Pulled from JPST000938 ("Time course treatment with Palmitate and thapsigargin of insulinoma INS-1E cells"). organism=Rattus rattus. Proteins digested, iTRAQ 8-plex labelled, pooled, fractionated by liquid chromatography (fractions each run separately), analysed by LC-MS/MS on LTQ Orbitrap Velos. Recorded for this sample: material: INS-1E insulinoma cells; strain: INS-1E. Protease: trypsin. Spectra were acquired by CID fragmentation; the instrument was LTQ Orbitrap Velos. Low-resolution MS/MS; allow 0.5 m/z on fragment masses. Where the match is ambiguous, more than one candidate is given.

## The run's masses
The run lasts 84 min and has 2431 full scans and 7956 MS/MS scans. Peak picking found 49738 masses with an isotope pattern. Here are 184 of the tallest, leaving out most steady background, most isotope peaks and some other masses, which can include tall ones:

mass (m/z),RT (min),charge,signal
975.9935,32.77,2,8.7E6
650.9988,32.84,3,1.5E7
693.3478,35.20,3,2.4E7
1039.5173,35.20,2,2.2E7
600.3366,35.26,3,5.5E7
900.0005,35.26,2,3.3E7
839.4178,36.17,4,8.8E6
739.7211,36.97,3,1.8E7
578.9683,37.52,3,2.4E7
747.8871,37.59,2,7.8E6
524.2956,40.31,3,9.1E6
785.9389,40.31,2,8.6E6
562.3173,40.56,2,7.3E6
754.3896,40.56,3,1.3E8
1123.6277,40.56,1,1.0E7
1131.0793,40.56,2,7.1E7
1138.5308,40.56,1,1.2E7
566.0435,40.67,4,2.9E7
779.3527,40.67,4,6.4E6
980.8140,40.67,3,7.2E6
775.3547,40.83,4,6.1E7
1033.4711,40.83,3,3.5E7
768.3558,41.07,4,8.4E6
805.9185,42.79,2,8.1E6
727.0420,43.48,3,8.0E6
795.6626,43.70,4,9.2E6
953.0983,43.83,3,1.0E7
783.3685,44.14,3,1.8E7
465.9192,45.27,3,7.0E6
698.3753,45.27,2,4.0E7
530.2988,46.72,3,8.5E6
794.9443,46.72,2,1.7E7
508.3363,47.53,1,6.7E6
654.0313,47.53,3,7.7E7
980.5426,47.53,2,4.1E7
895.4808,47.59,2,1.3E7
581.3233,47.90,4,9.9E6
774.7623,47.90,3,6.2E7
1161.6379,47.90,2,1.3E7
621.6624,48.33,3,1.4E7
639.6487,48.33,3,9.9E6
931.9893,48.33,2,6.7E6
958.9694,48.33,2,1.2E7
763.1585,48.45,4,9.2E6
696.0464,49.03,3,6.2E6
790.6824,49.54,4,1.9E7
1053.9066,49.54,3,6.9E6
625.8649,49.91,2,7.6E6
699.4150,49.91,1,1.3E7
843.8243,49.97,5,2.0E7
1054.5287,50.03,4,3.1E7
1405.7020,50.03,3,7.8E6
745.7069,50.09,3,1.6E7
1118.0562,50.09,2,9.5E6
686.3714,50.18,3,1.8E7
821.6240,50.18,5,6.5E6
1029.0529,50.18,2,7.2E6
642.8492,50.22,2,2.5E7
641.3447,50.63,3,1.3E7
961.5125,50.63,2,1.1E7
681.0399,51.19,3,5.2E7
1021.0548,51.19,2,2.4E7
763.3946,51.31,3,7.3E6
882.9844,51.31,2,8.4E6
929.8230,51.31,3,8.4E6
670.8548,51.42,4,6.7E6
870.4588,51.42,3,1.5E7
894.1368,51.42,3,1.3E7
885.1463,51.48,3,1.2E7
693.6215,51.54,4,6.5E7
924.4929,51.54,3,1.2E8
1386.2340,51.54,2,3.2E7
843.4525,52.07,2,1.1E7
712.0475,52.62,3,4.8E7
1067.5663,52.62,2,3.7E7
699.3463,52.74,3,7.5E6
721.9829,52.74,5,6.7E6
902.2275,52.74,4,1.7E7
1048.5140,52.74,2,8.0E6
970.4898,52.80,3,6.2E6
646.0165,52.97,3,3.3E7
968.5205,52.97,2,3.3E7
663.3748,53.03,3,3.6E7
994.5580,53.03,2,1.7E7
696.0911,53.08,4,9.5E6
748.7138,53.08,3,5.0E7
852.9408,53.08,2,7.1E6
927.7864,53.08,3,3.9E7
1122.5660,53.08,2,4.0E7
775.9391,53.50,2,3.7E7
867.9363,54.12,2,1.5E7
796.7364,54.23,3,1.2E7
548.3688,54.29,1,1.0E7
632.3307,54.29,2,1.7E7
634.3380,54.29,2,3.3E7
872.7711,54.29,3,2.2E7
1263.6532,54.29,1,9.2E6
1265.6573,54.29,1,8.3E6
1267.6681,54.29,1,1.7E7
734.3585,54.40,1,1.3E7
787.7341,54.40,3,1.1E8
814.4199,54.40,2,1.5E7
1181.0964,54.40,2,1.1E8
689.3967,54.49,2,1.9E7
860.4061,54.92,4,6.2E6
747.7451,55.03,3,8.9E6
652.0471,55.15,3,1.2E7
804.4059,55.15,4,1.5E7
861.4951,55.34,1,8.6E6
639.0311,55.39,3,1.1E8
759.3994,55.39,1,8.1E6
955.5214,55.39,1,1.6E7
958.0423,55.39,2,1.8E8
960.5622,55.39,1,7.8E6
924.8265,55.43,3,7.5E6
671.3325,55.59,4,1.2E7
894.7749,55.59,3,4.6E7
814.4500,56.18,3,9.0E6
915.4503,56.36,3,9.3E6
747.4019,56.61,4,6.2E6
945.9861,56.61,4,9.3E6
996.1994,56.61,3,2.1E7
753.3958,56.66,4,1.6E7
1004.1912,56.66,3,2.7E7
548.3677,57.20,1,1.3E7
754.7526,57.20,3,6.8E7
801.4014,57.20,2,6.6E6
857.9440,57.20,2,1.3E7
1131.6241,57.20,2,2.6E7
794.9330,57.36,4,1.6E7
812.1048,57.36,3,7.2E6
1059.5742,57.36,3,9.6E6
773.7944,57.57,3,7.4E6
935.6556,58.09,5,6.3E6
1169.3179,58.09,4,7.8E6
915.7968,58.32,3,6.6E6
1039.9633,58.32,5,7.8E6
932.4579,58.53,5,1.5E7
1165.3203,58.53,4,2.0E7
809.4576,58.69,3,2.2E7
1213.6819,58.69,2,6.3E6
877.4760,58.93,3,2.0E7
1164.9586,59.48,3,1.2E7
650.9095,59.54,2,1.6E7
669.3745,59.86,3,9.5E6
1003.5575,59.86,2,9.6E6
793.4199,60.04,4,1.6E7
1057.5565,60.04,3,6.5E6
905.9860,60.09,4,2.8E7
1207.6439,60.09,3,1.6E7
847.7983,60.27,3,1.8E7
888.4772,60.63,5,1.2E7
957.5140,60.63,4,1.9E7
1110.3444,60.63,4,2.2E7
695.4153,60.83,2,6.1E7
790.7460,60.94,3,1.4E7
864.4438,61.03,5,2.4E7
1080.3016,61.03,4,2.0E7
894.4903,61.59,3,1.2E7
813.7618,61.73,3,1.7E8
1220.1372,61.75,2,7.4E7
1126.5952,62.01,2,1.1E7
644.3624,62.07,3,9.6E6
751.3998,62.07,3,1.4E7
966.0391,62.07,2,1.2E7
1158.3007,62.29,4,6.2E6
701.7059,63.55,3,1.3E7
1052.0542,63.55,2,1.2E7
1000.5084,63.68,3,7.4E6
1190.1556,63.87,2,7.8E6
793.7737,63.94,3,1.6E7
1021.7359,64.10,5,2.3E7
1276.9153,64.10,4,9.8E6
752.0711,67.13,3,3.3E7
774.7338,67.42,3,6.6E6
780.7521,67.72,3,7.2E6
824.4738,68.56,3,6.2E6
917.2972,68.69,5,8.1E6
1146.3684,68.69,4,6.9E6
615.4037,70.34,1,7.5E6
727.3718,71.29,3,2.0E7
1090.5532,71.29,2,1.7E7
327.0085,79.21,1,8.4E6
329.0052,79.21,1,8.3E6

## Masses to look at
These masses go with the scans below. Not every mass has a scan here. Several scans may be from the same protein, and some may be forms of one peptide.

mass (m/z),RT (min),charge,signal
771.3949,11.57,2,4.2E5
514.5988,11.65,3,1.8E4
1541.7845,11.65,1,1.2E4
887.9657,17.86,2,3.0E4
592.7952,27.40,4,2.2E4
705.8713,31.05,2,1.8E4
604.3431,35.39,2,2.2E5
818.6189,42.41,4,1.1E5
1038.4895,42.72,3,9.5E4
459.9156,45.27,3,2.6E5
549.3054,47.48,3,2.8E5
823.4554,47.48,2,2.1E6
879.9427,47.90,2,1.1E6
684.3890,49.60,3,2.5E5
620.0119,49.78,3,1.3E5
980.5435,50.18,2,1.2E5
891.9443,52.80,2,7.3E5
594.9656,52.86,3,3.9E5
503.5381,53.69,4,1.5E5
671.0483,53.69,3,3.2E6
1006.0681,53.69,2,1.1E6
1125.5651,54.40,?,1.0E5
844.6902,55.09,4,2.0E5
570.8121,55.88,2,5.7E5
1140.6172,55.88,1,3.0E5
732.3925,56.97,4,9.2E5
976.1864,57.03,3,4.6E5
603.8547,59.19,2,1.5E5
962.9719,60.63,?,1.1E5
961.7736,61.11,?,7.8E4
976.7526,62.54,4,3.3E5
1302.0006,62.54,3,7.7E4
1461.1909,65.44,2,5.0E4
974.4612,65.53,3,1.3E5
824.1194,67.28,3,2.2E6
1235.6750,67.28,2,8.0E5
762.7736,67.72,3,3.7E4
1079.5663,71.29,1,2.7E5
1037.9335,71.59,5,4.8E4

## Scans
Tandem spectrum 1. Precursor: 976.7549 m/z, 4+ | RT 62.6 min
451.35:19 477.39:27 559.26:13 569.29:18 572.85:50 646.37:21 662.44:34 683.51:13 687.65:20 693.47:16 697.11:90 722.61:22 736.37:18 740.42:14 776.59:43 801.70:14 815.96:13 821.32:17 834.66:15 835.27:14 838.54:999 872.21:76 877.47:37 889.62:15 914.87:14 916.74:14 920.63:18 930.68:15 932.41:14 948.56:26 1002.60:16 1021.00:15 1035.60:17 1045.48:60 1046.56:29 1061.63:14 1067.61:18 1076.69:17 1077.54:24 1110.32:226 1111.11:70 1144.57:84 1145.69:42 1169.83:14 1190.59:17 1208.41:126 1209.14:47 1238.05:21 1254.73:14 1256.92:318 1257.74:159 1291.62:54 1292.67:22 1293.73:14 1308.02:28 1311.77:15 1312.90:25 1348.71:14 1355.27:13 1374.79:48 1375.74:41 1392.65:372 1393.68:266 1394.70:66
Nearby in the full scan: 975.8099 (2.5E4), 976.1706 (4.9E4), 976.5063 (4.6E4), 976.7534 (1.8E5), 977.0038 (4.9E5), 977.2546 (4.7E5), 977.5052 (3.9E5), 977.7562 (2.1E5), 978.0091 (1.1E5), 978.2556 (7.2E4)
Ion assignments: 477.39 [b2]; 697.11 [b10^2]; 838.54 [y23^3]; 1045.48 [b7]; 1046.56 [b7+i]; 1110.32 [y20^2]; 1144.57 [b8]; 1145.69 [b8+i]; 1208.41 [y22^2]; 1256.92 [y23^2]; 1291.62 [b9]; 1292.67 [b9+i]; 1392.65 [b10]; 1393.68 [b10+i]
Candidates, best first:
#1 (+304.21)-TAPLNEDVFTPPVPSPAPSLDSDIQELSEQIHR, probability 90%
Source protein: Period circadian protein homolog 1 (Per1, Q8CHI5, Rattus norvegicus)

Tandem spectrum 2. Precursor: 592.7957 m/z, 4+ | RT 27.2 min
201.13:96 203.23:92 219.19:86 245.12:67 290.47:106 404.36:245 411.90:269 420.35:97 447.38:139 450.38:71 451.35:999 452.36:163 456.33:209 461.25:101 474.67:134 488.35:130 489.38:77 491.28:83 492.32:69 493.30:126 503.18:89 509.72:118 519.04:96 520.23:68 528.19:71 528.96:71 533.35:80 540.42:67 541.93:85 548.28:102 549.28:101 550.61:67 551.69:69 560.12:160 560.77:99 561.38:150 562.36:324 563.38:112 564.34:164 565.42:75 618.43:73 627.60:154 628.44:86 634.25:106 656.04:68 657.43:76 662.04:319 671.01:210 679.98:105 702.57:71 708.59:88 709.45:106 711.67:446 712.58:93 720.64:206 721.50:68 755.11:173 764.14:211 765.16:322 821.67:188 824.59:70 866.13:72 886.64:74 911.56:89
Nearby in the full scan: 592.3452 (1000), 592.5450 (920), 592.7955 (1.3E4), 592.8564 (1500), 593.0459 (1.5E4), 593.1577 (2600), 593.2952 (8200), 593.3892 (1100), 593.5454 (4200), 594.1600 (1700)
Ion assignments: 404.36 [b1]; 451.35 [y1]; 452.36 [y1+i]; 456.33 [y5^2]; 491.28 [b2]; 562.36 [y2-H2O]; 563.38 [y2-H2O+i]; 657.43 [y9^2]; 671.01 [b10-H2O^2]; 679.98 [b10^2]; 709.45 [y3]; 765.16 [y11^2]; 824.59 [y4]; 866.13 [y13^2]; 911.56 [y5]
Candidates, best first:
#1 (+304.21)-VSM(+15.99)TTNTTDSVSDEEK(+304.21), probability 99%
Source protein: Dual E2 ubiquitin-conjugating enzyme/E3 ubiquitin-protein ligase BIRC6 (Birc6, A0A0G2JZ53, Rattus norvegicus)

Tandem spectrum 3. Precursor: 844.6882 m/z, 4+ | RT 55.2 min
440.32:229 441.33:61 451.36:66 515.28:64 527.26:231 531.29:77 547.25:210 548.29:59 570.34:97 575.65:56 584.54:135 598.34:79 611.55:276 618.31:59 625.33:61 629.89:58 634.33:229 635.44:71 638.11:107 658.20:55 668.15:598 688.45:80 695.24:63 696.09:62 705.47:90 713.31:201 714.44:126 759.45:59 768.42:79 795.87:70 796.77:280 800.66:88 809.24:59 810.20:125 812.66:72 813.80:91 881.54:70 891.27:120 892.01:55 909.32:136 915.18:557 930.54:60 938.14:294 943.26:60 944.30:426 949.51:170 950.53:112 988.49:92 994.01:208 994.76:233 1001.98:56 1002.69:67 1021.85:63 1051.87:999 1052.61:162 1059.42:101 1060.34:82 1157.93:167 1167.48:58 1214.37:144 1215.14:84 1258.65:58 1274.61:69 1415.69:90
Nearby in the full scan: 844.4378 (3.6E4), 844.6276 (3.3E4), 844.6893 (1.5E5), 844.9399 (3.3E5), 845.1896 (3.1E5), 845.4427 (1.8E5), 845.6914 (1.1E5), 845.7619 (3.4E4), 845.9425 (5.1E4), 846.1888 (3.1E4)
Ion assignments: 547.25 [y4]; 548.29 [y4+i]; 611.55 [b5^2]; 634.33 [y5]; 635.44 [y5+i]; 638.11 [y11^2]; 668.15 [b6^2]; 695.24 [y12^2]; 705.47 [y6]; 796.77 [b8^2]; 909.32 [b10^2]; 949.51 [y8]; 950.53 [y8+i]; 994.01 [b12^2]; 1051.87 [b13^2]; 1157.93 [b15^2]; 1214.37 [b16^2]; 1274.61 [y11]; 1415.69 [b20^2]
Candidates, best first:
#1 (+304.21)-EELLK(+304.21)LPC(+57.02)PQGLDPDIEDASP(+15.99)VC(+57.02)R, probability 70%
Source protein: Dual E2 ubiquitin-conjugating enzyme/E3 ubiquitin-protein ligase BIRC6 (Birc6, A0A0G2JZ53, Rattus norvegicus), if the peptide is right

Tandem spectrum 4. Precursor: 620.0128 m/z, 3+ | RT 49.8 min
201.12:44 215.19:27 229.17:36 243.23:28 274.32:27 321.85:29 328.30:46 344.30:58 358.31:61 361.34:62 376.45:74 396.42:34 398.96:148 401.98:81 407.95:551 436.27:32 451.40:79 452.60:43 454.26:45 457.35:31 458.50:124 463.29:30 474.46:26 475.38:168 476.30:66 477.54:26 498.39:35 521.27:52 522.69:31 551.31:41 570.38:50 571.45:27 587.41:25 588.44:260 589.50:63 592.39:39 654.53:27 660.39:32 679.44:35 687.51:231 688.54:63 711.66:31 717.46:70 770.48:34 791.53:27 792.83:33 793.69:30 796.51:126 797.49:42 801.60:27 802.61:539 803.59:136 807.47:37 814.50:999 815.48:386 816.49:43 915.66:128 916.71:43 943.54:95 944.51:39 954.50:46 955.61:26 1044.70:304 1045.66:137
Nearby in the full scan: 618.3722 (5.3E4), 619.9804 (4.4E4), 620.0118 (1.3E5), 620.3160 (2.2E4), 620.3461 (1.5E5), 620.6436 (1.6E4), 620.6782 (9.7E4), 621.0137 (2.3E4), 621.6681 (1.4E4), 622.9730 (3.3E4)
Ion assignments: 274.32 [y2]; 344.30 [y3-NH3]; 361.34 [y3]; 398.96 [y7^2]; 436.27 [b1]; 475.38 [b5^2 or y12^3]; 570.38 [y5-H2O]; 588.44 [y5]; 589.50 [y5+i]; 796.51 [y7]; 797.49 [y7+i]; 1044.70 [b6-H2O]; 1045.66 [b6-H2O+i]
Candidates, best first:
#1 (+304.21)-MVEERLAHQVSVR, probability 40%
Source protein: Transmembrane protein 53 (Tmem53, A0ABK0L8W6, Rattus norvegicus), if the peptide is right

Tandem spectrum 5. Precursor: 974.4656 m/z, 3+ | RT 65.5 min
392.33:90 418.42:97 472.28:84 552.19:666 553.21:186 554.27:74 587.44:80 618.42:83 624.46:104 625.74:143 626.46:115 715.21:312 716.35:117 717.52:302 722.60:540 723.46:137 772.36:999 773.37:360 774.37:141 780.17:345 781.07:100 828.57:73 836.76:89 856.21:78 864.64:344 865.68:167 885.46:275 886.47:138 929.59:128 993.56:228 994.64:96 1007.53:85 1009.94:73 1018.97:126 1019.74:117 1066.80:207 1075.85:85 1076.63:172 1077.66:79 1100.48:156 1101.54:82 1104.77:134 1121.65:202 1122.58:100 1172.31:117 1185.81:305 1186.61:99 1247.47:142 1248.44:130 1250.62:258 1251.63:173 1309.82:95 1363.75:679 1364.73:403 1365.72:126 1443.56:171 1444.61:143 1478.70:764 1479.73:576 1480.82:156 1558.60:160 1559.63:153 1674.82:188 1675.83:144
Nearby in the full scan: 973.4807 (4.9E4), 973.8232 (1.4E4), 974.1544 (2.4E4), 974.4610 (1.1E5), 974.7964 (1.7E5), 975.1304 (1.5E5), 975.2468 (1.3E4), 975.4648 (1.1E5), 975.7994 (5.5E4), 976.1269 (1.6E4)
Ion assignments: 418.42 [b1]; 552.19 [y4]; 553.21 [y4+i]; 618.42 [b3]; 624.46 [y10^2]; 715.21 [y5]; 716.35 [y5+i]; 717.52 [b4]; 722.60 [y12^2]; 772.36 [y6]; 773.37 [y6+i]; 780.17 [y13^2]; 836.76 [y14^2]; 864.64 [b5]; 865.68 [b5+i]; 885.46 [y7]; 886.47 [y7+i]; 993.56 [b6]; 994.64 [b6+i]; 1009.94 [b15-H2O^2]; 1018.97 [b15^2]; 1075.85 [b16^2]; 1100.48 [y9]; 1101.54 [y9+i]; 1121.65 [b7]; 1122.58 [b7+i]; 1185.81 [b18^2]; 1247.47 [y10]; 1248.44 [y10+i]; 1250.62 [b8]; 1251.63 [b8+i]; 1363.75 [b9]; 1364.73 [b9+i]; 1443.56 [y12]; 1444.61 [y12+i]; 1478.70 [b10]; 1479.73 [b10+i]; 1558.60 [y13]; 1559.63 [y13+i]; 1674.82 [b12]; 1675.83 [b12+i]
Candidates, best first:
#1 (+304.21)-LAEVFEQEIDPVM(+15.99)QSLGYC(+57.02)C(+57.02)GR, probability 99%
Source protein: Histone lysine acetyltransferase CREBBP (Crebbp, Q6JHU9, Rattus norvegicus)

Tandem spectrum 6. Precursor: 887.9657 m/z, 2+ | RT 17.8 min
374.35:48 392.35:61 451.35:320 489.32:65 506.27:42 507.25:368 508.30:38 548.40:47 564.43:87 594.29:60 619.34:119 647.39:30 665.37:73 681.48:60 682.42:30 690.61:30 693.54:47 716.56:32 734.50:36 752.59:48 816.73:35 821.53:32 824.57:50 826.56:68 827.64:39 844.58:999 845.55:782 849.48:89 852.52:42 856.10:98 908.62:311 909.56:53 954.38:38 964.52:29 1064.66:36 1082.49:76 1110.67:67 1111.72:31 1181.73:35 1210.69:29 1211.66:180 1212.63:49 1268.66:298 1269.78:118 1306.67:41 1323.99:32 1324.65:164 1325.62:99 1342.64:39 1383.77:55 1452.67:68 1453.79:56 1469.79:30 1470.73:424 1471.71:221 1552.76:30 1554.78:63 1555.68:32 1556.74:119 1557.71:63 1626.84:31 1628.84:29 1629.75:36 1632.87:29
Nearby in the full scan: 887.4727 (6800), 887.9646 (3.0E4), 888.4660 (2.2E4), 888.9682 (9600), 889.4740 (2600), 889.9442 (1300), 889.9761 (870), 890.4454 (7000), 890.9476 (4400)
Ion assignments: 392.35 [b1]; 451.35 [y1]; 489.32 [b2-H2O]; 507.25 [b2]; 508.30 [b2+i]; 564.43 [y2]; 594.29 [b3]; 647.39 [b4-H2O]; 665.37 [b4]; 693.54 [y3]; 734.50 [b5-H2O]; 821.53 [y4]; 849.48 [b6-H2O]; 908.62 [y5]; 909.56 [y5+i]; 954.38 [b7]; 1082.49 [b8]; 1110.67 [y7]; 1111.72 [y7+i]; 1181.73 [y8]; 1211.66 [b9]; 1212.63 [b9+i]; 1268.66 [y9]; 1269.78 [y9+i]; 1306.67 [b10-H2O]; 1324.65 [b10]; 1325.62 [b10+i]; 1383.77 [y10]
Candidates, best first:
#1 (+304.21)-SDSASDSQEIK(+304.21), probability 99%
Source protein: Glycylpeptide N-tetradecanoyltransferase (Nmt2, A0A8I5ZLL5, Rattus norvegicus)

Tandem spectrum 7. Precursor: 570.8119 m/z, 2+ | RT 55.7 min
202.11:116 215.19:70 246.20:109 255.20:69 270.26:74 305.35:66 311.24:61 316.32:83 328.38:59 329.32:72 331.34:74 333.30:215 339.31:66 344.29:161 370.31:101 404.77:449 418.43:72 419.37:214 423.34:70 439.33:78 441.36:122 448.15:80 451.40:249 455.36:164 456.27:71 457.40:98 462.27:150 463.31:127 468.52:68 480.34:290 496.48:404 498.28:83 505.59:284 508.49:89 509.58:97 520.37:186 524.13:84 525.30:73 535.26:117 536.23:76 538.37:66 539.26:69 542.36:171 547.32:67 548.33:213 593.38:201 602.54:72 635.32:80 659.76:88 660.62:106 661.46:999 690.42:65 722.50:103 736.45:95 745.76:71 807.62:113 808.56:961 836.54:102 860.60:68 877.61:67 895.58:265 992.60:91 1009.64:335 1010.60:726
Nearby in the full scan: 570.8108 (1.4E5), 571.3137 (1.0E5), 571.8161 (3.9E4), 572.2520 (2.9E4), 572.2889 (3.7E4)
Ion assignments: 246.20 [y2]; 316.32 [y3-NH3]; 333.30 [y3]; 419.37 [b1]; 480.34 [y4]; 520.37 [a2]; 548.33 [b2]; 593.38 [y5]; 661.46 [b3]; 722.50 [y6]; 808.56 [b4]; 877.61 [b5-H2O]; 895.58 [b5]; 992.60 [b6-NH3]; 1009.64 [b6]
Candidates, best first:
#1 (+304.21)-NELFSNL, probability 99%
Source protein: Na(+)/H(+) exchange regulatory cofactor NHE-RF1 (Nherf1, Q9JJ19, Rattus norvegicus)

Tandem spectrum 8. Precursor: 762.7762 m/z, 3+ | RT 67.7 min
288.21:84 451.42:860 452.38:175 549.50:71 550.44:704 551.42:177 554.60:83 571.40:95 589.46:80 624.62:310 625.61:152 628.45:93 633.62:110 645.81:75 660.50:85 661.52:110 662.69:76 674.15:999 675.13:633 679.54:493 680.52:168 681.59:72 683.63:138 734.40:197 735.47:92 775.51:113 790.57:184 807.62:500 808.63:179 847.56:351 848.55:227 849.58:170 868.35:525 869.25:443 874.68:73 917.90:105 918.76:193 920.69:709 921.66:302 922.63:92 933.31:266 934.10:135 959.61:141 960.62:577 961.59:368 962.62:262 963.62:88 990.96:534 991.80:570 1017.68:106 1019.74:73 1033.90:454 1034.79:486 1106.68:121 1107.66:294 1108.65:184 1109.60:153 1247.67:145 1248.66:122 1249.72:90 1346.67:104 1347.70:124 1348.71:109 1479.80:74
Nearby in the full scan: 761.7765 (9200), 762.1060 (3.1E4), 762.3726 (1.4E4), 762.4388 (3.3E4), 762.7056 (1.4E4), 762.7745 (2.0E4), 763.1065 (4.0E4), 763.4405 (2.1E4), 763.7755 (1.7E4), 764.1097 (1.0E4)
Ion assignments: 451.42 [y1]; 452.38 [y1+i]; 550.44 [y2]; 551.42 [y2+i]; 661.52 [b9^2]; 790.57 [b4-H2O or y4-NH3]; 807.62 [y4]; 918.76 [b14^2]; 1479.80 [b11]
Candidates, best first:
#1 (+304.21)-GFLWELSALTGAWVK(+304.21), probability 55%
Source protein: Structure-specific endonuclease subunit SLX4 (Slx4, F1LU18, Rattus norvegicus), if the peptide is right

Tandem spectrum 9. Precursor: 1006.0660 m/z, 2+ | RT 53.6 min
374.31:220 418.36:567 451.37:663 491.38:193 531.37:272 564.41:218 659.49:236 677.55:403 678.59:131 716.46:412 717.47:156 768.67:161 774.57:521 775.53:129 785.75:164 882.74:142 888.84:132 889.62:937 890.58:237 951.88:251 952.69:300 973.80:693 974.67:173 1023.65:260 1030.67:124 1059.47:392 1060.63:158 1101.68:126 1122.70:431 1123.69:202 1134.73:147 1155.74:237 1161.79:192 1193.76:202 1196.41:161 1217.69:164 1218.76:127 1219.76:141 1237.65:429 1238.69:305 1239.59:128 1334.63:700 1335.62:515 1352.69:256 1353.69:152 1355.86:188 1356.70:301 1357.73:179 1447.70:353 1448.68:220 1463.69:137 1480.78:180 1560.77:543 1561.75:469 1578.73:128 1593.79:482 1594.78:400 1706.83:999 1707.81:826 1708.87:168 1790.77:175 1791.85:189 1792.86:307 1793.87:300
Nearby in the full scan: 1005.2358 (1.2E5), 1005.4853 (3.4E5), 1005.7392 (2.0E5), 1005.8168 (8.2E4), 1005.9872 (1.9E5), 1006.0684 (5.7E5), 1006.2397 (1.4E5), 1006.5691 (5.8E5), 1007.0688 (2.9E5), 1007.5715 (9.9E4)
Ion assignments: 418.36 [b1]; 451.37 [y1]; 531.37 [b2]; 564.41 [y2]; 659.49 [b3]; 677.55 [y3]; 678.59 [y3+i]; 774.57 [b4]; 889.62 [b5]; 890.58 [b5+i]; 952.69 [y5]; 1023.65 [y6]; 1059.47 [b7]; 1060.63 [b7+i]; 1122.70 [y7]; 1123.69 [y7+i]; 1219.76 [b8 or y8-H2O]; 1237.65 [y8]; 1238.69 [y8+i]; 1334.63 [b9]; 1335.62 [b9+i]; 1352.69 [y9]; 1353.69 [y9+i]; 1447.70 [b10]; 1448.68 [b10+i]; 1463.69 [y10-NH3]; 1480.78 [y10]; 1560.77 [b11]; 1561.75 [b11+i]; 1593.79 [y11]; 1594.78 [y11+i]
Candidates, best first:
#1 (+304.21)-ILQDDVAC(+57.02)DIIK(+304.21), probability 99%
Source protein: KRR1 small subunit processome component (Krr1, A6IGI0, Rattus norvegicus)

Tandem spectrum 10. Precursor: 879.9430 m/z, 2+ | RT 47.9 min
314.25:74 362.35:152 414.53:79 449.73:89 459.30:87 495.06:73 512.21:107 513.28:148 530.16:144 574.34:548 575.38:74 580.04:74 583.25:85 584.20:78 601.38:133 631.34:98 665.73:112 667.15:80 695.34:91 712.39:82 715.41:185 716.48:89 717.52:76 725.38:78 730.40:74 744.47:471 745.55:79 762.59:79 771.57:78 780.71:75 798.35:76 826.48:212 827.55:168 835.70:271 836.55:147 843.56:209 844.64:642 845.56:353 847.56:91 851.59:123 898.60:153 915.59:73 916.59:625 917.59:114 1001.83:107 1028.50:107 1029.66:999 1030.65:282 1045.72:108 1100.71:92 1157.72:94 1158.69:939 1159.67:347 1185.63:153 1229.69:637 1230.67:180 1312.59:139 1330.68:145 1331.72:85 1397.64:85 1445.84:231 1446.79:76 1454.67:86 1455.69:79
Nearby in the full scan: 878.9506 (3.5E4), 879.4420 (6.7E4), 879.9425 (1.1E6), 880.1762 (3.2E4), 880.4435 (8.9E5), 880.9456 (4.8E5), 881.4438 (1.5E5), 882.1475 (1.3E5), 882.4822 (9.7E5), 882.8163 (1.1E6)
Ion assignments: nothing assigned
Candidates, best first: unknown

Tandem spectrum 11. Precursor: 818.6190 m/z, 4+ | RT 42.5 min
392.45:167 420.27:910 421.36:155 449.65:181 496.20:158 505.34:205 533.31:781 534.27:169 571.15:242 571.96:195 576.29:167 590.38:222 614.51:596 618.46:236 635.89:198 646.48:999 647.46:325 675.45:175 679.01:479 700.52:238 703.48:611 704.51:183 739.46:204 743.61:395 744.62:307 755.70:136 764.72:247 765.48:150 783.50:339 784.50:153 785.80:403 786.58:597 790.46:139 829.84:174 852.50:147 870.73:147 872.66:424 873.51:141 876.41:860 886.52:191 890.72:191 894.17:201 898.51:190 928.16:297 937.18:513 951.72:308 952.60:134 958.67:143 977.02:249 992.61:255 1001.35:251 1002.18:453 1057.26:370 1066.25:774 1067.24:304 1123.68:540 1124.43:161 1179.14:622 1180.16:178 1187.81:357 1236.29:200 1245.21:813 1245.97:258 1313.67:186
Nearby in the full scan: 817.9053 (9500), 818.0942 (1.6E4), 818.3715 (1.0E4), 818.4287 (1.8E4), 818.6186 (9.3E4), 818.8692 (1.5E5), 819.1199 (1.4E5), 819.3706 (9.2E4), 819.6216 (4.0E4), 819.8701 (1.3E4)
Ion assignments: 392.45 [b4^2 or a1]; 420.27 [b1]; 421.36 [b1+i]; 496.20 [y13^3]; 505.34 [y5 or a2]; 533.31 [b2]; 534.27 [b2+i]; 576.29 [y6]; 614.51 [y11^2]; 618.46 [a3]; 635.89 [b8^2]; 646.48 [b3]; 647.46 [b3+i]; 679.01 [y12^2]; 700.52 [b9^2]; 739.46 [y7]; 743.61 [y13^2]; 783.50 [b4]; 784.50 [b4+i]; 872.66 [y15^2]; 876.41 [y22^3]; 886.52 [y8]; 894.17 [b12^2]; 898.51 [b5]; 937.18 [y16^2]; 951.72 [y24^3]; 958.67 [b13^2]; 992.61 [y17-H2O^2]; 1001.35 [y17^2]; 1066.25 [y18^2]; 1123.68 [y19^2]; 1187.81 [y20^2]; 1245.21 [y21^2]; 1313.67 [y22^2]
Candidates, best first:
#1 (+304.21)-DLIHDQDEEEEEEEGQRFYAGGSER, probability 99%
Source protein: NSFL1 cofactor p47 (Nsfl1c, O35987, Rattus norvegicus)

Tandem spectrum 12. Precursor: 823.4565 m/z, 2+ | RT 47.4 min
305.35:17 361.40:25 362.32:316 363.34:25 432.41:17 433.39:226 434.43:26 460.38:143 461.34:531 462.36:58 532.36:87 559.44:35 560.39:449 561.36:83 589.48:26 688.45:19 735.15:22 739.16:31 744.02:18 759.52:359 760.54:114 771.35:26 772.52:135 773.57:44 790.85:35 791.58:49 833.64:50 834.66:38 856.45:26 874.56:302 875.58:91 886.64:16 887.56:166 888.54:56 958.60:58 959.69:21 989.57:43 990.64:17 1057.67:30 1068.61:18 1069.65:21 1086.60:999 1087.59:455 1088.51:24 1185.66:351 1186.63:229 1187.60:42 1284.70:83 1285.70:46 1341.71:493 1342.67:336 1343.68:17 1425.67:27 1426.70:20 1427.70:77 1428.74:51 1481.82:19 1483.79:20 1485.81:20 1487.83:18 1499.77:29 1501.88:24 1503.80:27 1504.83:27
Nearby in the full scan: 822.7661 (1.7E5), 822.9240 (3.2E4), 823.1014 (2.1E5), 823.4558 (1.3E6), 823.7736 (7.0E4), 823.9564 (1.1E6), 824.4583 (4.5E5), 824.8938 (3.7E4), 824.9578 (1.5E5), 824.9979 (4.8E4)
Ion assignments: 362.32 [b1]; 363.34 [b1+i]; 433.39 [a2]; 460.38 [y4]; 461.34 [b2]; 462.36 [b2+i]; 532.36 [a3]; 560.39 [b3]; 561.36 [b3+i]; 589.48 [y5]; 688.45 [y6]; 759.52 [y7]; 760.54 [y7+i]; 772.52 [b5]; 773.57 [b5+i]; 856.45 [y8-H2O]; 874.56 [y8]; 875.58 [y8+i]; 887.56 [b6]; 888.54 [b6+i]; 958.60 [b7]; 959.69 [b7+i]; 989.57 [y9]; 990.64 [y9+i]; 1057.67 [b8]; 1068.61 [y10-H2O]; 1069.65 [y10-NH3]; 1086.60 [y10]; 1087.59 [y10+i]; 1185.66 [y11]; 1284.70 [y12]; 1285.70 [y12+i]
Candidates, best first:
#1 (+304.21)-GVVPDDAVETLAR, probability 99%
Source protein: Calpastatin (Cast, P27321, Rattus norvegicus)

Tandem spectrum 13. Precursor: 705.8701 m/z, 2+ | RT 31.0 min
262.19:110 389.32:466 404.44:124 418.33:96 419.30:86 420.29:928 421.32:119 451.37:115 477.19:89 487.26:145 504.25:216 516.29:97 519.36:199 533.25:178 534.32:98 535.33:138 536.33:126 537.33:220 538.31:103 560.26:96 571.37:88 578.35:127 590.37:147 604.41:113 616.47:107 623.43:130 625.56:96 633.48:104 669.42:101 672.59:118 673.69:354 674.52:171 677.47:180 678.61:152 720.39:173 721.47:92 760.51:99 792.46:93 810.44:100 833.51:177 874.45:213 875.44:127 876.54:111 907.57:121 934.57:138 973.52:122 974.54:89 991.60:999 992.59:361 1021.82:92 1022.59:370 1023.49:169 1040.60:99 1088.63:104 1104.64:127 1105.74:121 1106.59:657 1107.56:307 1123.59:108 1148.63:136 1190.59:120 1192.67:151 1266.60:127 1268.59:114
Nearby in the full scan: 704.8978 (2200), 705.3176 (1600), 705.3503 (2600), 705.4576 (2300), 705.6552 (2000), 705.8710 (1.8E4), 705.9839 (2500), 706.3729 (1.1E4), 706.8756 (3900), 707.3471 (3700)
Ion assignments: 389.32 [y3]; 420.29 [b1]; 421.32 [b1+i]; 477.19 [b2]; 504.25 [y4]; 560.26 [b3-H2O]; 578.35 [b3]; 633.48 [y5]; 720.39 [y6]; 721.47 [y6+i]; 760.51 [b5-H2O]; 833.51 [y7]; 907.57 [b6]; 934.57 [y8]; 973.52 [y9-H2O]; 991.60 [y9]; 992.59 [y9+i]; 1022.59 [b7]; 1023.49 [b7+i]; 1123.59 [b8]
Candidates, best first:
#1 (+304.21)-DGTISEDTIR, probability 99%
Source protein: Tumor susceptibility gene 101 protein (Tsg101, Q6IRE4, Rattus norvegicus)

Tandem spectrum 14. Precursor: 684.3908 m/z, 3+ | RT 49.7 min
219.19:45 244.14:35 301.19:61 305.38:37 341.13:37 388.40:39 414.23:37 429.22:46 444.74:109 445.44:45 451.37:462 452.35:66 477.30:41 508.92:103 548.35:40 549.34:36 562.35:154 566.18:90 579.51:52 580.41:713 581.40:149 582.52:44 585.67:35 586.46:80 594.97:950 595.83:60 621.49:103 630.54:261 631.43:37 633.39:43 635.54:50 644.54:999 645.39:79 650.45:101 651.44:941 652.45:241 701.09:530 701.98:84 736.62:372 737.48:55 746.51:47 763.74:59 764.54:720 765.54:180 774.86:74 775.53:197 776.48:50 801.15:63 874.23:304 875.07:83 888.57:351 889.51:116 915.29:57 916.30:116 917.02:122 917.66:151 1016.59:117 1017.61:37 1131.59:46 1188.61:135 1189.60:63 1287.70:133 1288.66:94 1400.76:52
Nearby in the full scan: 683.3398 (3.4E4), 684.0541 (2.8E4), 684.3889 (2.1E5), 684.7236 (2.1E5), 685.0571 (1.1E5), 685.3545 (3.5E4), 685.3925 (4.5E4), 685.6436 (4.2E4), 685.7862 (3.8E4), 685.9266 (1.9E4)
Ion assignments: 444.74 [b6^2]; 451.37 [y1]; 452.35 [y1+i]; 477.30 [b2]; 508.92 [b7^2]; 548.35 [b3]; 562.35 [y2-H2O]; 566.18 [b8^2]; 580.41 [y2]; 581.40 [y2+i]; 594.97 [b9^2]; 633.39 [y3-H2O]; 635.54 [b10-H2O^2]; 644.54 [b10^2]; 651.44 [y3]; 652.45 [y3+i]; 701.09 [b11^2]; 736.62 [b12^2]; 746.51 [y4-H2O]; 764.54 [y4]; 765.54 [y4+i]; 775.53 [b5]; 776.48 [b5+i]; 801.15 [b13^2]; 888.57 [b6]; 889.51 [b6+i]; 1016.59 [b7]; 1131.59 [b8]; 1188.61 [b9]; 1189.60 [b9+i]; 1287.70 [b10]; 1288.66 [b10+i]; 1400.76 [b11]
Candidates, best first:
#1 (+304.21)-GDANLLQDGVLAEK(+304.21), probability 99%
Source protein: PHD finger protein 12 (Phf12, A6HGZ8, Rattus norvegicus)

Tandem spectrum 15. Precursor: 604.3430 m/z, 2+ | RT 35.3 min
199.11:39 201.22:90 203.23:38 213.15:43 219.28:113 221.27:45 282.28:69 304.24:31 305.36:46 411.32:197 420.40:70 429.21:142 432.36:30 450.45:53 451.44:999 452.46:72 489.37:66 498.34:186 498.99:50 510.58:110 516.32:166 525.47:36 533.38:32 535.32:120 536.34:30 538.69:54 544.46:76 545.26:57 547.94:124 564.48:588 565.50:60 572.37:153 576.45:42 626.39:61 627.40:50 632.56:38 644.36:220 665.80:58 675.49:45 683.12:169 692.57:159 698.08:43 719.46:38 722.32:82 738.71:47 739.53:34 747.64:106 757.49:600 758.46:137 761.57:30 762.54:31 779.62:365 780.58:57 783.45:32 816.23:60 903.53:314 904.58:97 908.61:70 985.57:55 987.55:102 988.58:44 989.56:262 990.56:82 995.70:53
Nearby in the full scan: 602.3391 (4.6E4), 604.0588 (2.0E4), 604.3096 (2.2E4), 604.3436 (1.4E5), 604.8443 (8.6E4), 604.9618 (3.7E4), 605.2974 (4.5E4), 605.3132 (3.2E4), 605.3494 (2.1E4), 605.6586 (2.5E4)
Ion assignments: 213.15 [b2]; 282.28 [b3-H2O]; 411.32 [b4-H2O]; 429.21 [b4]; 451.44 [y1]; 452.46 [y1+i]; 498.34 [b5-H2O or y6^2]; 516.32 [b5]; 547.94 [y7^2]; 564.48 [y2]; 565.50 [y2+i]; 626.39 [b6-H2O]; 644.36 [b6]; 675.49 [y3-NH3]; 692.57 [y3]; 757.49 [b7]; 758.46 [b7+i]; 761.57 [y4-H2O]; 762.54 [y4-NH3]; 779.62 [y4]; 780.58 [y4+i]; 908.61 [y5]; 995.70 [y6]
Candidates, best first:
#1 (+42.01)-AVSESQLK(+304.21), probability 99%
Source protein: Tumor susceptibility gene 101 protein (Tsg101, Q6IRE4, Rattus norvegicus)

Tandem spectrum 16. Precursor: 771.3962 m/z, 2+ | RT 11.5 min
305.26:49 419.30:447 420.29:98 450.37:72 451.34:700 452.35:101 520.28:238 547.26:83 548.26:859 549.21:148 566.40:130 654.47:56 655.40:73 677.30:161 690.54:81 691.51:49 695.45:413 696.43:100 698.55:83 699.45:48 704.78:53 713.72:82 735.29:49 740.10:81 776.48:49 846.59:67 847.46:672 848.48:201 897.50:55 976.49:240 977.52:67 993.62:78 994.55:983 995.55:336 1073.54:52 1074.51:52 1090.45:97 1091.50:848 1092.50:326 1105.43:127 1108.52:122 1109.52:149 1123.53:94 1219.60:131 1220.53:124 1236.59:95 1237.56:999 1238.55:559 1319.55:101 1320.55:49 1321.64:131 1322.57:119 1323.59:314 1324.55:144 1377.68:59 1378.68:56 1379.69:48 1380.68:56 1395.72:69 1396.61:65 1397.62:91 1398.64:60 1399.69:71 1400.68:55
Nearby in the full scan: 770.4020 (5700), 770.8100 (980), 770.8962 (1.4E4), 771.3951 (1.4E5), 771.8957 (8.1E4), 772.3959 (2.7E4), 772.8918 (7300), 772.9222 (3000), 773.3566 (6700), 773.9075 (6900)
Ion assignments: 419.30 [b1]; 420.29 [b1+i]; 451.34 [y1]; 452.35 [y1+i]; 520.28 [a2]; 548.26 [b2]; 549.21 [b2+i]; 566.40 [y2]; 695.45 [y3]; 696.43 [y3+i]; 847.46 [b5]; 848.48 [b5+i]; 897.50 [y5]; 976.49 [b6]; 994.55 [y6]; 995.55 [y6+i]; 1073.54 [b7-H2O]; 1091.50 [b7]; 1092.50 [b7+i]; 1123.53 [y7]
Candidates, best first:
#1 (+304.21)-NEPSDEDK(+304.21), probability 99%
Source protein: Heme-binding protein 2 (Hebp2, A6JPA3, Rattus norvegicus)

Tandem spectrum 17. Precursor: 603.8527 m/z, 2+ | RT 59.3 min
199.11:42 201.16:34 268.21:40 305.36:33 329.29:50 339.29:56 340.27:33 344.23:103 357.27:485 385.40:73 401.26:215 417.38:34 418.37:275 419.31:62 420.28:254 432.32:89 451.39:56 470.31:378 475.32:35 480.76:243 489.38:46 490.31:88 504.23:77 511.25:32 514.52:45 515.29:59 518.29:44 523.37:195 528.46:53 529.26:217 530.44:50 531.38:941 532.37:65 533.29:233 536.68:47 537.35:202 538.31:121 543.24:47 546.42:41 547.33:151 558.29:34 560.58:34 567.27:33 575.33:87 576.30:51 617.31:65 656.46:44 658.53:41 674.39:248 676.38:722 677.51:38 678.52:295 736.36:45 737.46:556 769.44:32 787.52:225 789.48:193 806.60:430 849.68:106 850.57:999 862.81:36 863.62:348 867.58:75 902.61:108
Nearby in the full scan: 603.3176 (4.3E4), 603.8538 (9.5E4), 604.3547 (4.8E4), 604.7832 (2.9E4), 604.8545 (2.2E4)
Ion assignments: 344.23 [y3]; 401.26 [y4]; 418.37 [b1]; 419.31 [b1+i]; 511.25 [y5-H2O]; 529.26 [y5]; 530.44 [y5+i]; 531.38 [b2]; 532.37 [b2+i]; 676.38 [y6]; 677.51 [y6+i]; 678.52 [b3]; 789.48 [y7]; 806.60 [b4]; 863.62 [b5]
Candidates, best first:
#1 (+304.21)-LIFQGPLD, probability 99%
Source protein: E3 ubiquitin-protein ligase pellino homolog (Peli3, A6HZ09, Rattus norvegicus)

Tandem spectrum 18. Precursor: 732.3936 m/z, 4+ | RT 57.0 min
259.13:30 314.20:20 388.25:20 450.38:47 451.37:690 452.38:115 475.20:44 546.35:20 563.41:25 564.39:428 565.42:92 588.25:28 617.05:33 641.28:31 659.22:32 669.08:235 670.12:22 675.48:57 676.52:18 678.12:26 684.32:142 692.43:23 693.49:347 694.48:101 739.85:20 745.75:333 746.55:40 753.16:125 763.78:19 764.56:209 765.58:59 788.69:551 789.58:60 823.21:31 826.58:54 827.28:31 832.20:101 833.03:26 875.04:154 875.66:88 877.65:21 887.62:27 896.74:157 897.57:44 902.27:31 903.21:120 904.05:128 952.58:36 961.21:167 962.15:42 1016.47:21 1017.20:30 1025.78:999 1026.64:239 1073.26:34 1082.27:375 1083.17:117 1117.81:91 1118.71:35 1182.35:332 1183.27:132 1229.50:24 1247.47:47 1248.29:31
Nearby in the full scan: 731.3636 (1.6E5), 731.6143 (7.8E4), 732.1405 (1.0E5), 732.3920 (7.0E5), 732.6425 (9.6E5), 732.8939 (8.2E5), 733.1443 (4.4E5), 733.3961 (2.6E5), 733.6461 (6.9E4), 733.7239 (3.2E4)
Ion assignments: 451.37 [y1]; 452.38 [y1+i]; 546.35 [y2-H2O]; 564.39 [y2]; 565.42 [y2+i]; 669.08 [b8^2]; 675.48 [y3-H2O]; 676.52 [y3-H2O+i]; 693.49 [y3]; 753.16 [b10^2]; 764.56 [y4]; 765.58 [y4+i]; 788.69 [b11^2]; 832.20 [b12^2]; 877.65 [y5]; 887.62 [b13-H2O^2]; 896.74 [b13^2]; 952.58 [b5]; 961.21 [b14^2]; 1025.78 [b15^2]; 1082.27 [b16^2]; 1117.81 [b17^2]; 1182.35 [b18^2]
Candidates, best first:
#1 (+304.21)-ELFEELDRPAASEEELAELK(+304.21), probability 99%
Source protein: DEAH-box helicase 37 (Dhx37, A0ABK0LZ73, Rattus norvegicus)

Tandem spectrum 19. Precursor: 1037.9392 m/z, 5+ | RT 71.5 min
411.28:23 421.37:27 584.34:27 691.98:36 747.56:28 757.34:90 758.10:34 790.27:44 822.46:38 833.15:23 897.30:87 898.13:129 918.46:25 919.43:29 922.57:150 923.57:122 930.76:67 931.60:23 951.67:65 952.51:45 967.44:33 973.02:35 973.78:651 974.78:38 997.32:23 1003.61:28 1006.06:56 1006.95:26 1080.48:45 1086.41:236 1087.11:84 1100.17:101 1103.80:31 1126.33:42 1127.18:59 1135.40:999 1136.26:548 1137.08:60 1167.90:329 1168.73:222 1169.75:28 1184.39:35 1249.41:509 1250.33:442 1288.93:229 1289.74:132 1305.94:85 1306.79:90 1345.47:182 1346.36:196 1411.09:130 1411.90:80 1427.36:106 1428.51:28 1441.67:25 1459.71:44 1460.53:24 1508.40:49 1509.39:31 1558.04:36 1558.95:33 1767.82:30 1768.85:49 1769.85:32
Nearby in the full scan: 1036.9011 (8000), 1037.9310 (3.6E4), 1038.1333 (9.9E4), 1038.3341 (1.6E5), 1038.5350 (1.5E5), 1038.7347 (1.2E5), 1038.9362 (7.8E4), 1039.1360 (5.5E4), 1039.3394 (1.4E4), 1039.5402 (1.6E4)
Ion assignments: nothing assigned
Candidates, best first: no reliable match

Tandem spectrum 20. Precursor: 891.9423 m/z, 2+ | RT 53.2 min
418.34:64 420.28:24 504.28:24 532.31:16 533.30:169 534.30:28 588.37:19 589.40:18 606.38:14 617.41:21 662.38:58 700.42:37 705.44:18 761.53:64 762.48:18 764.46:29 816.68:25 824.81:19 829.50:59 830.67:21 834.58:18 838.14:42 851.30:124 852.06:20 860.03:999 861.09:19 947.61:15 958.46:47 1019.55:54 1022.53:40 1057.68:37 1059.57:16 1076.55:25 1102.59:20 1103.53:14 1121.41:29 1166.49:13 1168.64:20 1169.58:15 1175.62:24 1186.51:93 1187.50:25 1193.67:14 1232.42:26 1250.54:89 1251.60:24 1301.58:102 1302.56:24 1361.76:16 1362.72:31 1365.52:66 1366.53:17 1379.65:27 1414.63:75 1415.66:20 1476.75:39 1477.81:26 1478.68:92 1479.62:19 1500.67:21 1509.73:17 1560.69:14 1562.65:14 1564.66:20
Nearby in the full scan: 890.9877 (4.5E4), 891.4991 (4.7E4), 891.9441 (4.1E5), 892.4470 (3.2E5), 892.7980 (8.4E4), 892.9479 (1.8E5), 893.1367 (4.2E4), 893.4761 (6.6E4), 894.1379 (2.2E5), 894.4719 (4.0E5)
Ion assignments: 418.34 [b1]; 504.28 [y4]; 533.30 [b2]; 534.30 [b2+i]; 617.41 [y5]; 662.38 [b3]; 761.53 [b4]; 762.48 [b4+i]; 764.46 [y6]; 1019.55 [b6]; 1022.53 [y8]; 1121.41 [y9]; 1250.54 [y10]; 1251.60 [y10+i]; 1362.72 [b9-H2O]; 1365.52 [y11]; 1366.53 [y11+i]; 1476.75 [b10-H2O]
Candidates, best first:
#1 (+304.21)-IDEVEEM(+15.99)LTNNR, probability 99%
Source protein: NADH dehydrogenase [ubiquinone] iron-sulfur protein 2, mitochondrial (Ndufs2, Q641Y2, Rattus norvegicus)

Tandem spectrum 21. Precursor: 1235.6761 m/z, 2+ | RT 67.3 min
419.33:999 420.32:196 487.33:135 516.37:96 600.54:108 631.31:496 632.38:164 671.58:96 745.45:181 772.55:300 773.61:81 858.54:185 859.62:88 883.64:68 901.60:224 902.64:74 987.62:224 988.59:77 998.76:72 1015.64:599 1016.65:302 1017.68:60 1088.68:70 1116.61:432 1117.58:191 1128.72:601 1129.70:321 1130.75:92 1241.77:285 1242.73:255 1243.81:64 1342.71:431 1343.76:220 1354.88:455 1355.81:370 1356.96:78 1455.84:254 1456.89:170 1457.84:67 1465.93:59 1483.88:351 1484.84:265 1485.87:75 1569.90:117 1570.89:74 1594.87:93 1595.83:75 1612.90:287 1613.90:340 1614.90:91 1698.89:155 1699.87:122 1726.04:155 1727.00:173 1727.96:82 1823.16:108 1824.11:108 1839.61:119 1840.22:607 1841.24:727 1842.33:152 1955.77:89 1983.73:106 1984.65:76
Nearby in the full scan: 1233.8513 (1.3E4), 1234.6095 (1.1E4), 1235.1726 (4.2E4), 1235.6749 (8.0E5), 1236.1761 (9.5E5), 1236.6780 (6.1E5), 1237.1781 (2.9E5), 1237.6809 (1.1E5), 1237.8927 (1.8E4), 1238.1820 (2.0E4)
Ion assignments: 419.33 [b1]; 420.32 [b1+i]; 487.33 [y5]; 516.37 [b2]; 600.54 [y6]; 631.31 [b3]; 632.38 [b3+i]; 671.58 [y7]; 745.45 [b4]; 772.55 [y8]; 773.61 [y8+i]; 858.54 [b5]; 859.62 [b5+i]; 883.64 [y9-H2O]; 901.60 [y9]; 902.64 [y9+i]; 987.62 [b6]; 988.59 [b6+i]; 998.76 [y10-NH3]; 1015.64 [y10]; 1016.65 [y10+i]; 1088.68 [a7]; 1116.61 [b7]; 1117.58 [b7+i]; 1128.72 [y11]; 1129.70 [y11+i]; 1241.77 [y12]; 1242.73 [y12+i]; 1342.71 [b9]; 1343.76 [b9+i]; 1354.88 [y13]; 1355.81 [y13+i]; 1455.84 [b10]; 1456.89 [b10+i]; 1465.93 [y14-H2O]; 1483.88 [y14]; 1484.84 [y14+i]; 1569.90 [b11]; 1570.89 [b11+i]; 1594.87 [y15-H2O]; 1612.90 [y15]; 1613.90 [y15+i]; 1698.89 [b12]; 1699.87 [b12+i]; 1726.04 [y16]; 1727.00 [y16+i]; 1823.16 [y17-NH3]; 1824.11 [y17-NH3+i]; 1840.22 [y17]; 1841.24 [y17+i]
Candidates, best first:
#1 (+304.21)-NPDNLEELLLNETALGALAR, probability 99%
Source protein: Kinesin-associated protein 3 (Kifap3, A0A0G2K0P1, Rattus norvegicus)

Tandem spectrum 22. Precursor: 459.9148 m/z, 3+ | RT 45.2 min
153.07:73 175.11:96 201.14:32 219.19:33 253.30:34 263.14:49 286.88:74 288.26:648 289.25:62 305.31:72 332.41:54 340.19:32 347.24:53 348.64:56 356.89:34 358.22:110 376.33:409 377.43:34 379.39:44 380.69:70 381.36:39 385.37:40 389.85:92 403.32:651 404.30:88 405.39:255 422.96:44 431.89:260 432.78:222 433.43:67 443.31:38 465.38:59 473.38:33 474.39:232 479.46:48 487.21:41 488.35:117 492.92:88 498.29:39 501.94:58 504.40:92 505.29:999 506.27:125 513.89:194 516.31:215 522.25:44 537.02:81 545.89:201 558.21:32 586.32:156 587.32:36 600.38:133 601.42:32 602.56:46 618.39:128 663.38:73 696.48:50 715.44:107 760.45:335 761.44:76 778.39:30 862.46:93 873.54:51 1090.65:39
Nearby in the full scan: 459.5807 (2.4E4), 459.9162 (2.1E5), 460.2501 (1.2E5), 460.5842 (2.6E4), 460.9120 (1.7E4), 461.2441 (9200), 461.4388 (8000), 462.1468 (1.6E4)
Ion assignments: 175.11 [y1]; 288.26 [y2]; 332.41 [y5^2]; 358.22 [b4^2]; 376.33 [b1]; 377.43 [b1+i]; 380.69 [y6^2]; 403.32 [y3]; 404.30 [y3+i]; 431.89 [b5^2]; 488.35 [b6^2]; 492.92 [y8-H2O^2]; 501.94 [y8^2]; 505.29 [b2]; 506.27 [b2+i]; 516.31 [y4]; 537.02 [b7-H2O^2]; 545.89 [b7^2]; 600.38 [b3-H2O]; 601.42 [b3-H2O+i]; 618.39 [b3]; 663.38 [y5]; 715.44 [b4]; 760.45 [y6]; 761.44 [y6+i]; 862.46 [b5]; 873.54 [y7]; 1090.65 [b7]
Candidates, best first:
#1 (+304.21)-AEID(-18.01)M(+15.99)LDIR, probability 85%
Source protein: a variant or close relative of Annexin A4 (Anxa4, P55260, Rattus norvegicus)

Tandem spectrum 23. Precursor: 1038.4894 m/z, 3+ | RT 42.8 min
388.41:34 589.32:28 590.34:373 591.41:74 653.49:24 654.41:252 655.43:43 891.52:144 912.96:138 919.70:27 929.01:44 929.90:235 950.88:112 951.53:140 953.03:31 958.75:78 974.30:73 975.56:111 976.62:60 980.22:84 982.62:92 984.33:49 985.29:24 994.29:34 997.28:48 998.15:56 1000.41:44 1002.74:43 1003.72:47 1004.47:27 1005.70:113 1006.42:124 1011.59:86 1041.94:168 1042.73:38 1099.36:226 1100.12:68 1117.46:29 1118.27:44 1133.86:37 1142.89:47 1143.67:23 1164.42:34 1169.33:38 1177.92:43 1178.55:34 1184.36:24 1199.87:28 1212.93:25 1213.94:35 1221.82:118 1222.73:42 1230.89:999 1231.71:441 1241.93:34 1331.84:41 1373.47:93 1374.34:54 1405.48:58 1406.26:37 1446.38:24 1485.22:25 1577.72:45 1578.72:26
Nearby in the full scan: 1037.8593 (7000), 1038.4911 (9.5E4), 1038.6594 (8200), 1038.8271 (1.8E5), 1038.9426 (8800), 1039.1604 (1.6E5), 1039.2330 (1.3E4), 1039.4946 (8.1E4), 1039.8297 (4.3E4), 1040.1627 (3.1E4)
Ion assignments: 654.41 [b3]; 655.43 [b3+i]; 950.88 [b22^3]; 980.22 [b23^3]; 1221.82 [y22-H2O^2 or b8]; 1230.89 [y22^2]; 1331.84 [y24^2]; 1577.72 [y14]; 1578.72 [y14+i]
Candidates, best first:
#1 (+304.21)-M(+15.99)SDPERGQTTLPFRPVTQEEDDSAS, probability 90%
Source protein: Structural maintenance of chromosomes protein 6 (Smc6, D4AB26, Rattus norvegicus)

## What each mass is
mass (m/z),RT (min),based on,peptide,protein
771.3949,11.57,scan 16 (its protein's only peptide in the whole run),(+304.21)-NEPSDEDK(+304.21),Hebp2 (rests on one peptide)
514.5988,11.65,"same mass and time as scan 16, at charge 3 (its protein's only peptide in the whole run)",(+304.21)-NEPSDEDK(+304.21),Hebp2 (rests on one peptide)
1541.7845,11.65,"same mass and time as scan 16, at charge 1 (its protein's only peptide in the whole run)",(+304.21)-NEPSDEDK(+304.21),Hebp2 (rests on one peptide)
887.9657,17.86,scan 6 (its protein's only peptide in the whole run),(+304.21)-SDSASDSQEIK(+304.21),Nmt2 (rests on one peptide)
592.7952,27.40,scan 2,(+304.21)-VSM(+15.99)TTNTTDSVSDEEK(+304.21),Birc6
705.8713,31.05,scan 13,(+304.21)-DGTISEDTIR,Tsg101
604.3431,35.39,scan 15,(+42.01)-AVSESQLK(+304.21),Tsg101
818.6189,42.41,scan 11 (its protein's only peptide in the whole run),(+304.21)-DLIHDQDEEEEEEEGQRFYAGGSER,Nsfl1c (rests on one peptide)
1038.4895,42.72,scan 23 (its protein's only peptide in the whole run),(+304.21)-M(+15.99)SDPERGQTTLPFRPVTQEEDDSAS,Smc6 (rests on one peptide)
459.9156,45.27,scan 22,(+304.21)-AEID(-18.01)M(+15.99)LDIR,a variant or close relative of Anxa4
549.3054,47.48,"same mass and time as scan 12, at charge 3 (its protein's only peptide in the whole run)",(+304.21)-GVVPDDAVETLAR,Cast (rests on one peptide)
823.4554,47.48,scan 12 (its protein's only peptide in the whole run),(+304.21)-GVVPDDAVETLAR,Cast (rests on one peptide)
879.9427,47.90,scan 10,unlabelled,-
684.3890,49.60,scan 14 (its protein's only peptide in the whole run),(+304.21)-GDANLLQDGVLAEK(+304.21),Phf12 (rests on one peptide)
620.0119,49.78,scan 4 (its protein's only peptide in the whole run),(+304.21)-MVEERLAHQVSVR (only a guess),"Tmem53, if the peptide is right (rests on one peptide)"
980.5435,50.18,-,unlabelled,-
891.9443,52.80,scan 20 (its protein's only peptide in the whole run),(+304.21)-IDEVEEM(+15.99)LTNNR,Ndufs2 (rests on one peptide)
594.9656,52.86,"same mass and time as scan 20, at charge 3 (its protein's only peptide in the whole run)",(+304.21)-IDEVEEM(+15.99)LTNNR,Ndufs2 (rests on one peptide)
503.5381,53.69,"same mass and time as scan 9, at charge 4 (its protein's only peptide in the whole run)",(+304.21)-ILQDDVAC(+57.02)DIIK(+304.21),Krr1 (rests on one peptide)
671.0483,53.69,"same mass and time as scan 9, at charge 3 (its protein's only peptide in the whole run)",(+304.21)-ILQDDVAC(+57.02)DIIK(+304.21),Krr1 (rests on one peptide)
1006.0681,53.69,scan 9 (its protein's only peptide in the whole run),(+304.21)-ILQDDVAC(+57.02)DIIK(+304.21),Krr1 (rests on one peptide)
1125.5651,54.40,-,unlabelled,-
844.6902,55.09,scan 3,(+304.21)-EELLK(+304.21)LPC(+57.02)PQGLDPDIEDASP(+15.99)VC(+57.02)R (uncertain),"Birc6, if the peptide is right"
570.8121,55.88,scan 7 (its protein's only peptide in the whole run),(+304.21)-NELFSNL,Nherf1 (rests on one peptide)
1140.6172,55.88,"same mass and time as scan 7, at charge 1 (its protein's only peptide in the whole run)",(+304.21)-NELFSNL,Nherf1 (rests on one peptide)
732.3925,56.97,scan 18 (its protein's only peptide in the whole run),(+304.21)-ELFEELDRPAASEEELAELK(+304.21),Dhx37 (rests on one peptide)
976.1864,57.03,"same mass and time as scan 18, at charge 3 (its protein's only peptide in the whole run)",(+304.21)-ELFEELDRPAASEEELAELK(+304.21),Dhx37 (rests on one peptide)
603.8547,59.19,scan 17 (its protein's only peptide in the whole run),(+304.21)-LIFQGPLD,Peli3 (rests on one peptide)
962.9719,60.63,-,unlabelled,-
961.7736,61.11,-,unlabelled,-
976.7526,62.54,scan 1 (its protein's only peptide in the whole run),(+304.21)-TAPLNEDVFTPPVPSPAPSLDSDIQELSEQIHR,Per1 (rests on one peptide)
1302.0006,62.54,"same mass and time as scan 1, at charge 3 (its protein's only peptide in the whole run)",(+304.21)-TAPLNEDVFTPPVPSPAPSLDSDIQELSEQIHR,Per1 (rests on one peptide)
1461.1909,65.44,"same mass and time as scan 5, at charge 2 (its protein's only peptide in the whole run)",(+304.21)-LAEVFEQEIDPVM(+15.99)QSLGYC(+57.02)C(+57.02)GR,Crebbp (rests on one peptide)
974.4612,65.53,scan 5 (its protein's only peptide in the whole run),(+304.21)-LAEVFEQEIDPVM(+15.99)QSLGYC(+57.02)C(+57.02)GR,Crebbp (rests on one peptide)
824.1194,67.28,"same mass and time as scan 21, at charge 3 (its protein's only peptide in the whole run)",(+304.21)-NPDNLEELLLNETALGALAR,Kifap3 (rests on one peptide)
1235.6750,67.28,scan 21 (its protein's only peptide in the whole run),(+304.21)-NPDNLEELLLNETALGALAR,Kifap3 (rests on one peptide)
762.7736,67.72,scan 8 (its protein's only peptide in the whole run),(+304.21)-GFLWELSALTGAWVK(+304.21) (uncertain),"Slx4, if the peptide is right (rests on one peptide)"
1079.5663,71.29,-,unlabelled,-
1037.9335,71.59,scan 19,unlabelled,-

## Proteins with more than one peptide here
- Scans 13 and 15: 2 peptides of Tumor susceptibility gene 101 protein (Tsg101, Q6IRE4, Rattus norvegicus). These scans cover residues 2-9 and 219-228 of its 391 residues.